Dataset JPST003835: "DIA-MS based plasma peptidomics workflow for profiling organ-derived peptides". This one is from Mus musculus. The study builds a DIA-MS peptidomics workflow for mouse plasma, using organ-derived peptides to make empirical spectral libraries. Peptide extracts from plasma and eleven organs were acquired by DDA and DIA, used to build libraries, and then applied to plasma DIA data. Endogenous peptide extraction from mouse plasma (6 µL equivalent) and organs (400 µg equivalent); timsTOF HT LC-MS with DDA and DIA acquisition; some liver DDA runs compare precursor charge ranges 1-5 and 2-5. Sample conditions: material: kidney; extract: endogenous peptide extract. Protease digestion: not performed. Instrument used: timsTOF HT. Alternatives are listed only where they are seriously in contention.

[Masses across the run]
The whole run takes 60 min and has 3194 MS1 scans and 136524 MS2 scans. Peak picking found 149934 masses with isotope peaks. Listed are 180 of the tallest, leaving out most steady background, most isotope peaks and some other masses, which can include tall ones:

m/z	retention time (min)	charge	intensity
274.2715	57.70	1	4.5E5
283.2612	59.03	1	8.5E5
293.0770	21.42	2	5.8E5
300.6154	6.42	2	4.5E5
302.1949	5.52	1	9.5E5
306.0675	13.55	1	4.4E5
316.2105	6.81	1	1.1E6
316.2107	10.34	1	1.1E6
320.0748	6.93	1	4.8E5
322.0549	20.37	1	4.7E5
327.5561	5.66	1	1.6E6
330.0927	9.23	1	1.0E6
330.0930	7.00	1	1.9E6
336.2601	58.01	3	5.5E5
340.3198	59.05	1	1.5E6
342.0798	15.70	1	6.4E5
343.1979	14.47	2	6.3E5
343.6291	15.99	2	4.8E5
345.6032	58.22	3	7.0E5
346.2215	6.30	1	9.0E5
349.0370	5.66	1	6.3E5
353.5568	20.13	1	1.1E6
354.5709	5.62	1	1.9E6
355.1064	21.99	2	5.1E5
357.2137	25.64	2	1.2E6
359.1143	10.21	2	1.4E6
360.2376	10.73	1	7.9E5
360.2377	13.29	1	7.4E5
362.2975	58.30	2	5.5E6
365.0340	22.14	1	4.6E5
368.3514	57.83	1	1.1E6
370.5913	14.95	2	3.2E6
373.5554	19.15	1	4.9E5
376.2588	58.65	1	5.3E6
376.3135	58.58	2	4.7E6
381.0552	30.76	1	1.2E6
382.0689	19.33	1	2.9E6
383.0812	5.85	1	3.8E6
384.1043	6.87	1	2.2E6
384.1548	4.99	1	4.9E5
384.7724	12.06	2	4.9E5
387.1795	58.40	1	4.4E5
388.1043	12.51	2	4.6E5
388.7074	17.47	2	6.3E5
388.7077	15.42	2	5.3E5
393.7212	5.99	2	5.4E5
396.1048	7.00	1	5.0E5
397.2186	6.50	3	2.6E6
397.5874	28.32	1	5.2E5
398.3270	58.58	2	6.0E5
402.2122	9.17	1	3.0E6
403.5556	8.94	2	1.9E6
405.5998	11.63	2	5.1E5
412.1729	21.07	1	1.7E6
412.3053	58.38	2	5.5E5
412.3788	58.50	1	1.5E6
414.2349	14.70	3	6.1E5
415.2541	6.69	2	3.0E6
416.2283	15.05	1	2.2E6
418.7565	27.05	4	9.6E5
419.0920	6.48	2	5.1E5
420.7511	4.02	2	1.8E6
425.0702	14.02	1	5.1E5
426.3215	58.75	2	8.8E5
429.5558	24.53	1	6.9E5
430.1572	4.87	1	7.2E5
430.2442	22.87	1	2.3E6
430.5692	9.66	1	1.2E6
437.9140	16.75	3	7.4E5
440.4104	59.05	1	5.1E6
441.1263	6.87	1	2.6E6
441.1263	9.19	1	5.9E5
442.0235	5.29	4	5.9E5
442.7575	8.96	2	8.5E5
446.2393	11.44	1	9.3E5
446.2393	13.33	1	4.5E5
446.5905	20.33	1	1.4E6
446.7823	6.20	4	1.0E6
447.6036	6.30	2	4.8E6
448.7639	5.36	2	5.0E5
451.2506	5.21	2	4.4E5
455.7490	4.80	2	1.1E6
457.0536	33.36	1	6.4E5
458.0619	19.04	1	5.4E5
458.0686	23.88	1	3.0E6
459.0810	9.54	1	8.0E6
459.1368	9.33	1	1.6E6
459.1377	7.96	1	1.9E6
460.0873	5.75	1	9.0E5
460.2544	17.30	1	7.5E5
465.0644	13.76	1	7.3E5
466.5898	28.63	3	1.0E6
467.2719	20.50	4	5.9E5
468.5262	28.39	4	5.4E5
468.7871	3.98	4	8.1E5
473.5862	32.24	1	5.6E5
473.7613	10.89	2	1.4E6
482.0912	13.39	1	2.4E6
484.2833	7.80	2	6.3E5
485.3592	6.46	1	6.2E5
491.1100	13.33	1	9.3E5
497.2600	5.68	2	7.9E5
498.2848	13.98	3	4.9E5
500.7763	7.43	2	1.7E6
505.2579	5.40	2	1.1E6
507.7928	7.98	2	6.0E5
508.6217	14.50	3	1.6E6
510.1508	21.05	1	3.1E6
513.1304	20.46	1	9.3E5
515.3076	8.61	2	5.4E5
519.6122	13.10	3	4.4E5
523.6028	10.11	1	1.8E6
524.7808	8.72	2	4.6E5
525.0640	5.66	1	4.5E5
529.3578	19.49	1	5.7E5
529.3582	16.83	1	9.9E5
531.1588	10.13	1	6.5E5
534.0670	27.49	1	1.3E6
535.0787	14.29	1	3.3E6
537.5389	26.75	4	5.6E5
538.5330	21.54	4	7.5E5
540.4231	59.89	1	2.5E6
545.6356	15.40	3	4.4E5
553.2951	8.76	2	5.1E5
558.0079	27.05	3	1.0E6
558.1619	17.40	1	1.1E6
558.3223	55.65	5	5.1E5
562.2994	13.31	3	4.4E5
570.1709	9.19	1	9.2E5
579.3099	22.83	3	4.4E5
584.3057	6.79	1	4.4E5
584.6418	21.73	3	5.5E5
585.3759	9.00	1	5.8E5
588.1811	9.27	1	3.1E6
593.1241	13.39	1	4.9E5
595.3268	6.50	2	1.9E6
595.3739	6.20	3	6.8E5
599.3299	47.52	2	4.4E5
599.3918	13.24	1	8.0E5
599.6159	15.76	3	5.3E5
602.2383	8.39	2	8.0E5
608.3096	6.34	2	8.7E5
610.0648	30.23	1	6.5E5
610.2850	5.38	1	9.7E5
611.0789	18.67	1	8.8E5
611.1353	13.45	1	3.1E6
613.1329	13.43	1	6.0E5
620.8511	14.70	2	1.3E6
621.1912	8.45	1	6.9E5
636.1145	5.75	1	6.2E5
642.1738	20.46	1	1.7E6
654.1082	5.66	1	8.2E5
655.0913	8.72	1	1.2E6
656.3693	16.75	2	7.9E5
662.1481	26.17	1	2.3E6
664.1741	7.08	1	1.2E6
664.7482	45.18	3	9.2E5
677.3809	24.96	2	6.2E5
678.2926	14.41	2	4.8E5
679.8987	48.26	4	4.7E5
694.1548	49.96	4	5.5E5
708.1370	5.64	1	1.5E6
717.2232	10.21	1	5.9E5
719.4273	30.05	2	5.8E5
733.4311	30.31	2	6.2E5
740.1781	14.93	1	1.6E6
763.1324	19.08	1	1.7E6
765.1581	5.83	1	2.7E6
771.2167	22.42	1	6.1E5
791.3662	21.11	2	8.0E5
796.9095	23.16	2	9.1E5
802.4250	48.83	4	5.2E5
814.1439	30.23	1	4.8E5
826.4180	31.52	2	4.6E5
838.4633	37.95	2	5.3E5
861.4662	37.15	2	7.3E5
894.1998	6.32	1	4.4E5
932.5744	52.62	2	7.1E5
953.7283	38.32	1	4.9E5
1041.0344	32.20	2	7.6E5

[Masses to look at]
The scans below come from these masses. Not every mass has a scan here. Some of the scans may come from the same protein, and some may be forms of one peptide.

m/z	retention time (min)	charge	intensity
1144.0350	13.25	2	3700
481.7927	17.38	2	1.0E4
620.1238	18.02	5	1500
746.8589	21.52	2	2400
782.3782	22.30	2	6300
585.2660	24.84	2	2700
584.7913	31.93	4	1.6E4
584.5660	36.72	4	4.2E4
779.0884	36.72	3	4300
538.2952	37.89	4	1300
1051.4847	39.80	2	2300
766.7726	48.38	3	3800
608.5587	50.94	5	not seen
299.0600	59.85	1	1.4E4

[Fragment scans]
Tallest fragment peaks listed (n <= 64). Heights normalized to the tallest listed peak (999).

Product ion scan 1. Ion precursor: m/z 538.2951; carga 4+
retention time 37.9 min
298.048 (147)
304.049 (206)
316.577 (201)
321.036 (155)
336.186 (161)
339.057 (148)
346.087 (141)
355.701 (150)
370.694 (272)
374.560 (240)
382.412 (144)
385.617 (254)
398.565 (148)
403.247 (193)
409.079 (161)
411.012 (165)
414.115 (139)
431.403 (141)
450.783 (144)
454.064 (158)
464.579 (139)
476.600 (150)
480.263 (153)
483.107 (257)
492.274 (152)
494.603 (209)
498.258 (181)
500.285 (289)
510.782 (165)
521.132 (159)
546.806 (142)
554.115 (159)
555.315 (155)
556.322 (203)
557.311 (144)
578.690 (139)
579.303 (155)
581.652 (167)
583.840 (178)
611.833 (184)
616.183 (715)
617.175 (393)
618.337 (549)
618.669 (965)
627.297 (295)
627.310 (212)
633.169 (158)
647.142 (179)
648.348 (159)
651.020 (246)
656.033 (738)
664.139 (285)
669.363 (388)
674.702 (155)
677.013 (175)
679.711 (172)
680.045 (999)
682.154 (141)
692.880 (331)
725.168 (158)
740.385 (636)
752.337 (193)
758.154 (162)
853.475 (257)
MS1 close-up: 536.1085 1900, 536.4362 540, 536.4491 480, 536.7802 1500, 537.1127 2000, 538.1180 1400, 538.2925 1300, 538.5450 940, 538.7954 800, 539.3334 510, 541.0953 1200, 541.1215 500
Best hit: [Acetyl]-AALTRNPQFQKLLEWHR
Confidence: 99%
Ion assignments:
* 498.258 = y3
* 627.297 = y4
* 740.385 = y5
* 370.694 = y5²⁺
* 853.475 = y6
* 692.880 = y10²⁺
* 494.603 = y11³⁺
* 618.337 = y14³⁺
* 656.033 = y15³⁺
* 492.274 = y15⁴⁺
* 679.711 = y16³⁺
* 555.315 = b5
* 669.363 = b6
* 546.806 = y8-NH3²⁺
* 618.669 = y14³⁺ M+1

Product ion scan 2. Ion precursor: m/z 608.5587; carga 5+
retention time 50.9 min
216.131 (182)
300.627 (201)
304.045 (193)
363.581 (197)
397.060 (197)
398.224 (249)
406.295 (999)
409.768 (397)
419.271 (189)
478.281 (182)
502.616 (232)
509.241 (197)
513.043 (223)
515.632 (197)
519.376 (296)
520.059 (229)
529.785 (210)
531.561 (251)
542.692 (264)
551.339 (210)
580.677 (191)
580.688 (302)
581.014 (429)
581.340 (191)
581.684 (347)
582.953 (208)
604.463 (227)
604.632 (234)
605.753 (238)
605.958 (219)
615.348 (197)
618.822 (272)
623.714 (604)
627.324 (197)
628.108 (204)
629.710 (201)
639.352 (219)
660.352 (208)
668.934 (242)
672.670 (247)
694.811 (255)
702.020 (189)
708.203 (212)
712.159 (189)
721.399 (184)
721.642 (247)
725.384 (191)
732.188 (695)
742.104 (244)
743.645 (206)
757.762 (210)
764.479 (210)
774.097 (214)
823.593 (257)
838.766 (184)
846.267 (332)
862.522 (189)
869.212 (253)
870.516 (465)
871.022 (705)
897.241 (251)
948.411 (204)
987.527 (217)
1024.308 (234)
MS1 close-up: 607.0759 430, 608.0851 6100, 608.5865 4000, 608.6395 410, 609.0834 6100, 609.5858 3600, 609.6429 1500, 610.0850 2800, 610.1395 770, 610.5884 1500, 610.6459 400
Best hit: no confident match

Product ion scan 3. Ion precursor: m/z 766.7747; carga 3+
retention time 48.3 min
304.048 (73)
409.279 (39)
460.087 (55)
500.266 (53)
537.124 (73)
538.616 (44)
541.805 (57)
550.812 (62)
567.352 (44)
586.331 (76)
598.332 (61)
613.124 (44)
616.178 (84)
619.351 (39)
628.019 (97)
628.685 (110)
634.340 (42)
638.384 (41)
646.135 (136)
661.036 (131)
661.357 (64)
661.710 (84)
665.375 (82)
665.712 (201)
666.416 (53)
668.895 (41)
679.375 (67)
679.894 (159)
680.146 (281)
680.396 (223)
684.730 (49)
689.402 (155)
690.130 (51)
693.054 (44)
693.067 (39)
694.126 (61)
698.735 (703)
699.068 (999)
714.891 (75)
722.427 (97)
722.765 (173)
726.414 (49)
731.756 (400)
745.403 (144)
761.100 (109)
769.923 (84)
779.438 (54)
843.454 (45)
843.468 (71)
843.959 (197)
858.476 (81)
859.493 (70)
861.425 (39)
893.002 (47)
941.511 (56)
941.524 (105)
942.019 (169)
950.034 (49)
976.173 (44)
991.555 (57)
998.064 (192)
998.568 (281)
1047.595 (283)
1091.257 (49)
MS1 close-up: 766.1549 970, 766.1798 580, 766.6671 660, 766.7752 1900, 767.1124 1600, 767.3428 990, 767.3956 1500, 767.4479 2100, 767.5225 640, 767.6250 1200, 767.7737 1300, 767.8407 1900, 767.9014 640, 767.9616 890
Best hit: [Acetyl]-AGRISAFLKNAWAKEPVLVVS
Confidence: 99%
Ion assignments:
* 598.332 = b6
* 745.403 = b7
* 858.476 = b8
* 550.812 = b10²⁺
* 586.331 = b11²⁺
* 679.375 = b12²⁺
* 714.891 = b13²⁺
* 843.454 = b15²⁺
* 941.524 = b17²⁺
* 998.064 = b18²⁺
* 1047.595 = b19²⁺
* 541.805 = b10-H2O²⁺
* 769.923 = b14-H2O²⁺
* 761.100 = p-NH3³⁺
* 942.019 = b17²⁺ M+1
* 998.568 = b18²⁺ M+1

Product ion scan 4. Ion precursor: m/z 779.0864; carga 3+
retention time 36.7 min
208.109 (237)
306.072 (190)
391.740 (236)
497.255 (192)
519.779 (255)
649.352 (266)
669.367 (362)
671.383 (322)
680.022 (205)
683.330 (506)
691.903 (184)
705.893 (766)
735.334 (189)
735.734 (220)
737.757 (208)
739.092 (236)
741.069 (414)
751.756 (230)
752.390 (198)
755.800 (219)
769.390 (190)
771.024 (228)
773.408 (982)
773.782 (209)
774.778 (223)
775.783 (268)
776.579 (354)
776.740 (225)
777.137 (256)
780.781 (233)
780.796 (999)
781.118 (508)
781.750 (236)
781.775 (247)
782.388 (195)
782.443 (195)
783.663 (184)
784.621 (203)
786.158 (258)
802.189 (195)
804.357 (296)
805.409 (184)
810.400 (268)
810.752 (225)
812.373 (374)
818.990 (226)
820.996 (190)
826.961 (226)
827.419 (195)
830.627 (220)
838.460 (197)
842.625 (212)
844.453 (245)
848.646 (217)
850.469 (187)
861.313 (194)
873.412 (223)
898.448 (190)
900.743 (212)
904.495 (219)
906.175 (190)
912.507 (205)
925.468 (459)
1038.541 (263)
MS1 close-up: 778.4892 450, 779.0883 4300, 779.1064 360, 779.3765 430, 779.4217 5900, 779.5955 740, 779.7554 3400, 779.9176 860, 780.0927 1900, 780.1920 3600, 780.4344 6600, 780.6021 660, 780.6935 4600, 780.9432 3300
Relative to scan 1, this peptide measures about 185.09 Da heavier. The peaks in common include that scan's b6. Shifted by that mass, divided by the ion's charge: scan 1's y3 to 683.330 (y5 here), y4 to 812.373 (y6 here), y5 to 925.468 (y7 here), y6 to 1038.541 (y8 here), y14³⁺ to 680.022 (y16³⁺ here).
Best hit: [Acetyl]-AALTRNPQFQKLLEWHRAN
Confidence: 90%
Ion assignments:
* 497.255 = y4
* 683.330 = y5
* 812.373 = y6
* 925.468 = y7
* 1038.541 = y8
* 519.779 = y8²⁺
* 680.022 = y16³⁺
* 669.367 = b6
* 649.352 = b11²⁺
* 705.893 = b12²⁺
* 826.961 = b14²⁺
* 773.408 = p-NH3³⁺

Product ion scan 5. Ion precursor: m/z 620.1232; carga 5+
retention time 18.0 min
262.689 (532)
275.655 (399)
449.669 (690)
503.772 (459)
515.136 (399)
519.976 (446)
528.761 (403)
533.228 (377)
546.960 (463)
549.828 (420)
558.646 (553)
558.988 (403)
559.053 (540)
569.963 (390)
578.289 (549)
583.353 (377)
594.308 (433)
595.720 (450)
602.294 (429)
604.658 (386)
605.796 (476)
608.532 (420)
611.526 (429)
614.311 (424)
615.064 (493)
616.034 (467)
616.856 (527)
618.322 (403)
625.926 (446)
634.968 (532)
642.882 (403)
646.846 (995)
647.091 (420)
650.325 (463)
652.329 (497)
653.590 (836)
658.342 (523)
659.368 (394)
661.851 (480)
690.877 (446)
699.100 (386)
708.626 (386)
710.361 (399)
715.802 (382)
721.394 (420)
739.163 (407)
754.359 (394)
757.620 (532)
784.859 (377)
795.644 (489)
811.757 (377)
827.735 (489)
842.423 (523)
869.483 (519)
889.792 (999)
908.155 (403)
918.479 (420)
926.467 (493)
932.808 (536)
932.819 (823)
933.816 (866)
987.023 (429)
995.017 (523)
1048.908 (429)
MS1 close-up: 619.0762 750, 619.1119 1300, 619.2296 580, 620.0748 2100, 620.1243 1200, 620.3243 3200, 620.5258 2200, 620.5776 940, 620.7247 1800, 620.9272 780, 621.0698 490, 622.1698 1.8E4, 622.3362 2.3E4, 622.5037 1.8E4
Best hit: no peptide assigned

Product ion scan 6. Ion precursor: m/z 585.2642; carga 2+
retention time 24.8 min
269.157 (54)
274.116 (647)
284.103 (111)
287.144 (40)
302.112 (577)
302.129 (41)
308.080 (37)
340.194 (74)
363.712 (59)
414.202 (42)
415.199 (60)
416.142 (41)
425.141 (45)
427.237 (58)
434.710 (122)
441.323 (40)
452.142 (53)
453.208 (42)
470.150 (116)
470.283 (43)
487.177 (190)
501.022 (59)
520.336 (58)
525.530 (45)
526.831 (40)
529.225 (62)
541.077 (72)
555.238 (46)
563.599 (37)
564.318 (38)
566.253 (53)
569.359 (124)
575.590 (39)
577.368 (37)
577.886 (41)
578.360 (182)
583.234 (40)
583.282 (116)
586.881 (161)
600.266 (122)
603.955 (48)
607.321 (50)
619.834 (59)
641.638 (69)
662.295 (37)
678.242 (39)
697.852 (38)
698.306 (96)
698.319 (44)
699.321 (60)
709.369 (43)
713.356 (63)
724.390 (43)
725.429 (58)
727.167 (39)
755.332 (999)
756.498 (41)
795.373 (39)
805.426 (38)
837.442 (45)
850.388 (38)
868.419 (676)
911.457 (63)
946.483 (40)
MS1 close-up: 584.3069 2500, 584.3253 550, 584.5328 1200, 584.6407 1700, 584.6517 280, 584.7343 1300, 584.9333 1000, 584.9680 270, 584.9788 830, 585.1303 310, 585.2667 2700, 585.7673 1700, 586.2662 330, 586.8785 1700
Best hit: DWLGDQDAIH
Confidence: 95%
Ion assignments:
* 269.157 = y2
* 340.194 = y3
* 583.282 = y5
* 698.306 = y6
* 755.332 = y7
* 868.419 = y8
* 434.710 = y8²⁺
* 302.112 = b2
* 415.199 = b3
* 566.253 = y5-NH3
* 850.388 = y8-H2O
* 284.103 = b2-H2O
* 274.116 = a2
* 416.142 = internal GDQD

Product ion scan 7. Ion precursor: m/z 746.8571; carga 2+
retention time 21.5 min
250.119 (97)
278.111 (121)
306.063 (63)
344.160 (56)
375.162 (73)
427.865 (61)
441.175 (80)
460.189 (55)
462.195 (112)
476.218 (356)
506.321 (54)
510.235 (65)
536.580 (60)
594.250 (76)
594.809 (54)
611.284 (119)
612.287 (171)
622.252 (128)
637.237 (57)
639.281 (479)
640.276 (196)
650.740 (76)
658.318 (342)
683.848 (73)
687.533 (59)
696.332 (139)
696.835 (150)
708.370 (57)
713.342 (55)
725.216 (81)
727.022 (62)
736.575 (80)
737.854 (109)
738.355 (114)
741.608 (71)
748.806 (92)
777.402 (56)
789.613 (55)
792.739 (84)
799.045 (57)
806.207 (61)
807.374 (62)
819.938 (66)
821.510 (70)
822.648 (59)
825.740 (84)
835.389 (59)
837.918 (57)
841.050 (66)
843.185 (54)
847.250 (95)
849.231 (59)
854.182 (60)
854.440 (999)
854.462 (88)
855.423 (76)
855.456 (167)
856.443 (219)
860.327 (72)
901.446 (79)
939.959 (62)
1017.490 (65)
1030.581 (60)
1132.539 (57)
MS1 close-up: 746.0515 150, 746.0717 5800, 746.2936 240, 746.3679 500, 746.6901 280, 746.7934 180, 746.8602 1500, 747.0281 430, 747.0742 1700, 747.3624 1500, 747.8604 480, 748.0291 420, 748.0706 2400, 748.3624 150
Best hit: TPYNYPVPVRDDG
Confidence: 90%
Ion assignments:
* 462.195 = y4
* 658.318 = y6
* 854.440 = y8
* 1017.490 = y9
* 696.332 = y12²⁺
* 476.218 = b4
* 639.281 = b5
* 835.389 = b7
* 344.160 = b3-H2O
* 622.252 = b5-NH3
* 611.284 = a5
* 737.854 = p-H2O²⁺
* 738.355 = p-NH3²⁺
* 441.175 = internal YNY
* 696.835 = y12²⁺ M+1

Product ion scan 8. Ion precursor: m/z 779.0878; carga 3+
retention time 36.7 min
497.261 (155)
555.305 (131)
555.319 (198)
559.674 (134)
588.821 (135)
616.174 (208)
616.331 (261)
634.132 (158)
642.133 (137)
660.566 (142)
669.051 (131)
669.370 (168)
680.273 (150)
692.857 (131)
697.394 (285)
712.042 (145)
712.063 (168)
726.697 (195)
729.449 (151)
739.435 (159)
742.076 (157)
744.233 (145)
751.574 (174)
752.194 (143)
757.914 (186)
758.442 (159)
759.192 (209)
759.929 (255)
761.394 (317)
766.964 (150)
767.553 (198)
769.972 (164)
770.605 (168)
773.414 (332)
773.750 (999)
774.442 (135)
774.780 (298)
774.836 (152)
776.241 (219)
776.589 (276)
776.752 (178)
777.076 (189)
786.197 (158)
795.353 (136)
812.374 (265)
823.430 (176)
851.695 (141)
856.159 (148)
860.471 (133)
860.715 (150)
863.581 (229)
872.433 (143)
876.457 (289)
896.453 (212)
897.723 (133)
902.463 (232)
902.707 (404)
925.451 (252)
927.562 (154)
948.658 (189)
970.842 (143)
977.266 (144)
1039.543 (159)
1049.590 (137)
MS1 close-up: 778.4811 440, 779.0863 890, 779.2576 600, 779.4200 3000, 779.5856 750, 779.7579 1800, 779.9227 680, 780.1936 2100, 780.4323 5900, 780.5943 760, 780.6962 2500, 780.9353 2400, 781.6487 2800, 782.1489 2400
The same precursor as scan 4 and at about the same time. Recurring here: scan 4's b6, y4, y6 and y7.
Best hit: [Acetyl]-AALTRNPQFQKLLEWHRAN
Confidence: 90%
Ion assignments:
* 497.261 = y4
* 812.374 = y6
* 925.451 = y7
* 555.319 = b5
* 669.370 = b6
* 795.353 = y6-NH3
* 876.457 = b8-H2O
* 697.394 = b12-NH3²⁺
* 773.414 = p-NH3³⁺

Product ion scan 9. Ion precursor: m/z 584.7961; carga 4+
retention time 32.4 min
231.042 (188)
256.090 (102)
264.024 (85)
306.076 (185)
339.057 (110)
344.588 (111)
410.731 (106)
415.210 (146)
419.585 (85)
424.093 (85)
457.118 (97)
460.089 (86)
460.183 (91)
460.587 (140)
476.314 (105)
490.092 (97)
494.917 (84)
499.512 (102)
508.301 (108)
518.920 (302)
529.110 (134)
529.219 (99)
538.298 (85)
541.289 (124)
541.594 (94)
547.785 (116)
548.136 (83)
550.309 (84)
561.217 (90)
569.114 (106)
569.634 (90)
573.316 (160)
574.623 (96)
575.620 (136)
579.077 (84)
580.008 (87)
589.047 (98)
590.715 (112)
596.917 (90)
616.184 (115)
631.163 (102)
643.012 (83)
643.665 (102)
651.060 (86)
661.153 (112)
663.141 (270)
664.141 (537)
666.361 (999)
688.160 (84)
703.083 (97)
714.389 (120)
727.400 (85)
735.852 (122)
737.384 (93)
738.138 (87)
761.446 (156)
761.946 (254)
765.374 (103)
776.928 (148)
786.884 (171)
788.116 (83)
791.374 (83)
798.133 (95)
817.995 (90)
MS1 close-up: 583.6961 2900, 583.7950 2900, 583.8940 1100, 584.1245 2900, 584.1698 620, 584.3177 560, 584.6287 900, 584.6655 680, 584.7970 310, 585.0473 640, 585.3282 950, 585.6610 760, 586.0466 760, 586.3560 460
Best hit: KAGHFPNTQLFDNTVGAYRSL
Confidence: 85%
Ion assignments:
* 538.298 = y4
* 666.361 = y6
* 541.289 = b5
* 547.785 = b10²⁺
* 735.852 = b13²⁺

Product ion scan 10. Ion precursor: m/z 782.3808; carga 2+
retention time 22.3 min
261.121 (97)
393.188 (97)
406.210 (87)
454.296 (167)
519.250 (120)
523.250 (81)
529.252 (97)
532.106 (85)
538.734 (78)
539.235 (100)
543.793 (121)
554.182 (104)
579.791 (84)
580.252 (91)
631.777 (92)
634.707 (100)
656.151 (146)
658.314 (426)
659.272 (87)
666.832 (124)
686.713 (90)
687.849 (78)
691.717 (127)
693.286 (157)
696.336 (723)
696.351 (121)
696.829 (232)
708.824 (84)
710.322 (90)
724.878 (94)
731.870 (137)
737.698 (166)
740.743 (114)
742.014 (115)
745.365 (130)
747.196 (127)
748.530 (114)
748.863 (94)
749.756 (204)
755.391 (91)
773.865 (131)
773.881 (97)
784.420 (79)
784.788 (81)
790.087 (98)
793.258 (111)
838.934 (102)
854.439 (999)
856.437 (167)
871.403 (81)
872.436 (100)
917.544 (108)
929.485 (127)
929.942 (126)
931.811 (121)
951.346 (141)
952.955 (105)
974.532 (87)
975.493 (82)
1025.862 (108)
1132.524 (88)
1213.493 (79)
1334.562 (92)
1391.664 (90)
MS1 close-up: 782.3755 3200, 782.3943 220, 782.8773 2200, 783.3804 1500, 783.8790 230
Against scan 7, the neutral mass is about 71.05 Da heavier. Recurring here: scan 7's y6, y8 and y12²⁺. Moved by the same mass: that scan's b5 to 710.322 (b6 here).
Best hit: ATPYNYPVPVRDDG
Confidence: 60%
Ion assignments:
* 658.314 = y6
* 854.439 = y8
* 1391.664 = y12
* 696.336 = y12²⁺
* 710.322 = b6
* 693.286 = b6-NH3
* 773.865 = p-NH3²⁺

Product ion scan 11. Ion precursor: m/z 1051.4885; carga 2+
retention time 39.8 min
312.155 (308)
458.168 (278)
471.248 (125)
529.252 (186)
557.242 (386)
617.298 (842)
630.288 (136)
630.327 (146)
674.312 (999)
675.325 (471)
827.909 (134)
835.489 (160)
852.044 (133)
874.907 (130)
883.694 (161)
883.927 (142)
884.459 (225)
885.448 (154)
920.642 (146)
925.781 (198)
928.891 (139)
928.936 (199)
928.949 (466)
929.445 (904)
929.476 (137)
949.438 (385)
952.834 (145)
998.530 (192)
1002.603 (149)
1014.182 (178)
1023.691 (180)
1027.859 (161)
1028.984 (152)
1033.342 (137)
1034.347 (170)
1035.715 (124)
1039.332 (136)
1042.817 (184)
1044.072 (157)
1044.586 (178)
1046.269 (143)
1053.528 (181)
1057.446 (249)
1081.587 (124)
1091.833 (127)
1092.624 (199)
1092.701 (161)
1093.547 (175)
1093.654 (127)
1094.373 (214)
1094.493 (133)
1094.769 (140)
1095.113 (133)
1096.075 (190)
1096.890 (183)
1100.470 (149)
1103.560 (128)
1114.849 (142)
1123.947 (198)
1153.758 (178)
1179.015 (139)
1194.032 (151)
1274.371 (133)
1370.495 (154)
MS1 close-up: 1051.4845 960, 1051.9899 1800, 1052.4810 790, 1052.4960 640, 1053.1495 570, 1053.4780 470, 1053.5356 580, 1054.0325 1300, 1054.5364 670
Best hit: NMPDVPSHPQDPLGPSLDW
Confidence: 90%
Ion assignments:
* 617.298 = y5
* 674.312 = y6
* 884.459 = y8
* 928.949 = y17²⁺
* 458.168 = b4
* 557.242 = b5
* 949.438 = b18²⁺
* 312.155 = internal PDV
* 929.445 = y17²⁺ M+1

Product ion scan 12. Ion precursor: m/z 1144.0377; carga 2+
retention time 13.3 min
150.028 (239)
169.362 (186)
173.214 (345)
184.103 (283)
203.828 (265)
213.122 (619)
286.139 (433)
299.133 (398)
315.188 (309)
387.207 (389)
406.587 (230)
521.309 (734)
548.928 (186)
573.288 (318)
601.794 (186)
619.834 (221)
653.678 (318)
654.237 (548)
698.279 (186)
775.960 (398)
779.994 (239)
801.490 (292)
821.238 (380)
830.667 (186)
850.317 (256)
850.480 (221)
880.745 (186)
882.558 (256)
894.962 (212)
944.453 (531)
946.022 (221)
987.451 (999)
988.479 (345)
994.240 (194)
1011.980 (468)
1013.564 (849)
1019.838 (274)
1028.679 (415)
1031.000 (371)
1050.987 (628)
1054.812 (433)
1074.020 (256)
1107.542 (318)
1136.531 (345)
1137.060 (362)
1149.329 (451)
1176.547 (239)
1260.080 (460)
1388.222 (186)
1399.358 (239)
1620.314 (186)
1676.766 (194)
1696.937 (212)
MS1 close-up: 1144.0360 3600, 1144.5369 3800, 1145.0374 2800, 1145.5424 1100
Best hit: no confident match

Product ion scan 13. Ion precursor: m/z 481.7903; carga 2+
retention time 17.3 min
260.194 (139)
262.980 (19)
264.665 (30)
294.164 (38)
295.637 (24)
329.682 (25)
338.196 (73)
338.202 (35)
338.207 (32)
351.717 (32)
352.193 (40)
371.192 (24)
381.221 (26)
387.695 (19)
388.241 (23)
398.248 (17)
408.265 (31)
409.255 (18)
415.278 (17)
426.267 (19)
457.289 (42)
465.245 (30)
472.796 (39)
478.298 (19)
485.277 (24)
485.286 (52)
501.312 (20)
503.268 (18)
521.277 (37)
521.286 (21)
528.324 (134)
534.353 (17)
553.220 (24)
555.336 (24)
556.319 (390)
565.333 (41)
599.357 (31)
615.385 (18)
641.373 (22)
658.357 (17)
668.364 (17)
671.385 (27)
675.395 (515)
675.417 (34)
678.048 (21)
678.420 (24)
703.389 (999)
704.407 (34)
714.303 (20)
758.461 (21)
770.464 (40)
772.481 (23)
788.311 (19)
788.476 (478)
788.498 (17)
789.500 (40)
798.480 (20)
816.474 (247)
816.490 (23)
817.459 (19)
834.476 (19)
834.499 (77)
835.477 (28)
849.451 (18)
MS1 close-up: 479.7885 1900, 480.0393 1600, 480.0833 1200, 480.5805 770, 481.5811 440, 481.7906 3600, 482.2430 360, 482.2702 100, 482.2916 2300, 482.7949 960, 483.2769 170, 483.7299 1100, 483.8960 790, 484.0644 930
Best hit: AGRISAFLK
Confidence: 99%
Ion assignments:
* 260.194 = y2
* 478.298 = y4
* 565.333 = y5
* 678.420 = y6
* 398.248 = b4
* 485.286 = b5
* 556.319 = b6
* 703.389 = b7
* 352.193 = b7²⁺
* 816.474 = b8
* 409.255 = y7-NH3²⁺
* 381.221 = b4-NH3
* 457.289 = a5
* 528.324 = a6
* 675.395 = a7
* 788.476 = a8
* 472.796 = p-H2O²⁺

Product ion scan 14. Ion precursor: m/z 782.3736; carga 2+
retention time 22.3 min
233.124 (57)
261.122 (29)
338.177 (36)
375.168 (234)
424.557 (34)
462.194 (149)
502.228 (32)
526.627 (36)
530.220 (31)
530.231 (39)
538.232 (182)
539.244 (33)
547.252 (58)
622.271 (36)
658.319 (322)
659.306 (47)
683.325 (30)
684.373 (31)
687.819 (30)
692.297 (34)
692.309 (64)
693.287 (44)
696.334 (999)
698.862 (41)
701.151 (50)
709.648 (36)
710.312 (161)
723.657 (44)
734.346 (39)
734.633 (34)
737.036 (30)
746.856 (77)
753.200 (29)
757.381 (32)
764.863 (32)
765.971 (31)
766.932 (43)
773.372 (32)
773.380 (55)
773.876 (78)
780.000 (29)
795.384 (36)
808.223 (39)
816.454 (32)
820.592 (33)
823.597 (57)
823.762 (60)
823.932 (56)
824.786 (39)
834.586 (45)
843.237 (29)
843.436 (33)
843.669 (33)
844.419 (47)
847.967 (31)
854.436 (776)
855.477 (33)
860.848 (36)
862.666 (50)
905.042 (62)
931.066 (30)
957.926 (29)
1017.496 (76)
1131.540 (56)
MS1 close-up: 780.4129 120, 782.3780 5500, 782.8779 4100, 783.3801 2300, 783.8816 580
Against scan 7, this peptide measures about 71.03 Da heavier. Shared peaks include scan 7's y4, y6, y8, y9 and y12²⁺. Shifted by that mass: scan 7's b4 to 547.252 (b5 here), b5 to 710.312 (b6 here).
Best hit: ATPYNYPVPVRDDG
Confidence: 99%
Ion assignments:
* 462.194 = y4
* 658.319 = y6
* 757.381 = y7
* 854.436 = y8
* 1017.496 = y9
* 1131.540 = y10
* 696.334 = y12²⁺
* 746.856 = y13²⁺
* 547.252 = b5
* 710.312 = b6
* 687.819 = y12-NH3²⁺
* 530.220 = b5-NH3
* 692.309 = b6-H2O
* 693.287 = b6-NH3
* 773.372 = p-H2O²⁺
* 261.122 = internal PY
* 375.168 = internal PYN
* 538.232 = internal PYNY
* 734.346 = internal PYNYPV

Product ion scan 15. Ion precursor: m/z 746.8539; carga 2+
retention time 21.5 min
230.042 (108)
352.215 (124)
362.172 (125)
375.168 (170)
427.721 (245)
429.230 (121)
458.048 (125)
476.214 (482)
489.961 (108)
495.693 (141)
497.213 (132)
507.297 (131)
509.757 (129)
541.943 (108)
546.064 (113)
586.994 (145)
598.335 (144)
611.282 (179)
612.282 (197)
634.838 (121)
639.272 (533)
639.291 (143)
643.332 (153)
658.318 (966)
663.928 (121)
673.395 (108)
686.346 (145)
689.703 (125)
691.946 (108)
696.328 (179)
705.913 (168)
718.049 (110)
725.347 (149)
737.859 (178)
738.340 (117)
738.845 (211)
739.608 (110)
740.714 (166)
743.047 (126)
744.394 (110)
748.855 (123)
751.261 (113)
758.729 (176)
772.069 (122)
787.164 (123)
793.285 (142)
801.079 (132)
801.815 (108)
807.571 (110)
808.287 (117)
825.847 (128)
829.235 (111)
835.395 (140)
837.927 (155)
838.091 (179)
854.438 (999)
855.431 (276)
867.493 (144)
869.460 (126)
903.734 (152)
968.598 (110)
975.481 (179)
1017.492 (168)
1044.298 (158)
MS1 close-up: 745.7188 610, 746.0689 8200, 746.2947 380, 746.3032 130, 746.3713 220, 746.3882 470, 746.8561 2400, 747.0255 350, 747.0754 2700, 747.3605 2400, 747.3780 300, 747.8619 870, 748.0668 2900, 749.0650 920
Same precursor as scan 7 and at about the same time. The peaks in common include that scan's b4, b5, b7, y6, y8, y9 and y12²⁺.
Best hit: TPYNYPVPVRDDG
Confidence: 90%
Ion assignments:
* 658.318 = y6
* 854.438 = y8
* 427.721 = y8²⁺
* 1017.492 = y9
* 696.328 = y12²⁺
* 362.172 = b3
* 476.214 = b4
* 639.272 = b5
* 835.395 = b7
* 639.291 = y11-NH3²⁺
* 611.282 = a5
* 737.859 = p-H2O²⁺
* 738.340 = p-NH3²⁺
* 375.168 = internal PYN

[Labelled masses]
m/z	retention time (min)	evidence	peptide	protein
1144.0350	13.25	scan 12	unknown	-
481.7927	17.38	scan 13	AGRISAFLK	Ndufa3
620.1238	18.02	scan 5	unknown	-
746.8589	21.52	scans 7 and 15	TPYNYPVPVRDDG	Ndufa3
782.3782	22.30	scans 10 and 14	ATPYNYPVPVRDDG	Ndufa3
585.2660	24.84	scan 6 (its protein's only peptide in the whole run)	DWLGDQDAIH	Sdha (rests on one peptide)
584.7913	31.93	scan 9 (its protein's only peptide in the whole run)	KAGHFPNTQLFDNTVGAYRSL	Tmem223 (rests on one peptide)
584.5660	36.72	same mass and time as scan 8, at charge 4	[Acetyl]-AALTRNPQFQKLLEWHRAN	Gpi
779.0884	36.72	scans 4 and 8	[Acetyl]-AALTRNPQFQKLLEWHRAN	Gpi
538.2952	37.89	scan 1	[Acetyl]-AALTRNPQFQKLLEWHR	Gpi
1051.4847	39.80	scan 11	NMPDVPSHPQDPLGPSLDW	Ndufa3
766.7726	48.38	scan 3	[Acetyl]-AGRISAFLKNAWAKEPVLVVS	Ndufa3
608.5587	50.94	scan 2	unknown	-
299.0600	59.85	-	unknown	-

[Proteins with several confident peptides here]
- Scans 1, 4 and 8: 2 peptides of Glucose-6-phosphate isomerase (Gpi, P06745). These scans cover residues 2-20 of its 558 residues.
- Scans 3, 7, 11, 13, 14 and 15: 5 peptides of NADH dehydrogenase [ubiquinone] 1 alpha subcomplex subunit 3 (Ndufa3, Q9CQ91). These scans cover residues 2-22 and 48-80 of its 84 residues. Scan 10 may belong here too.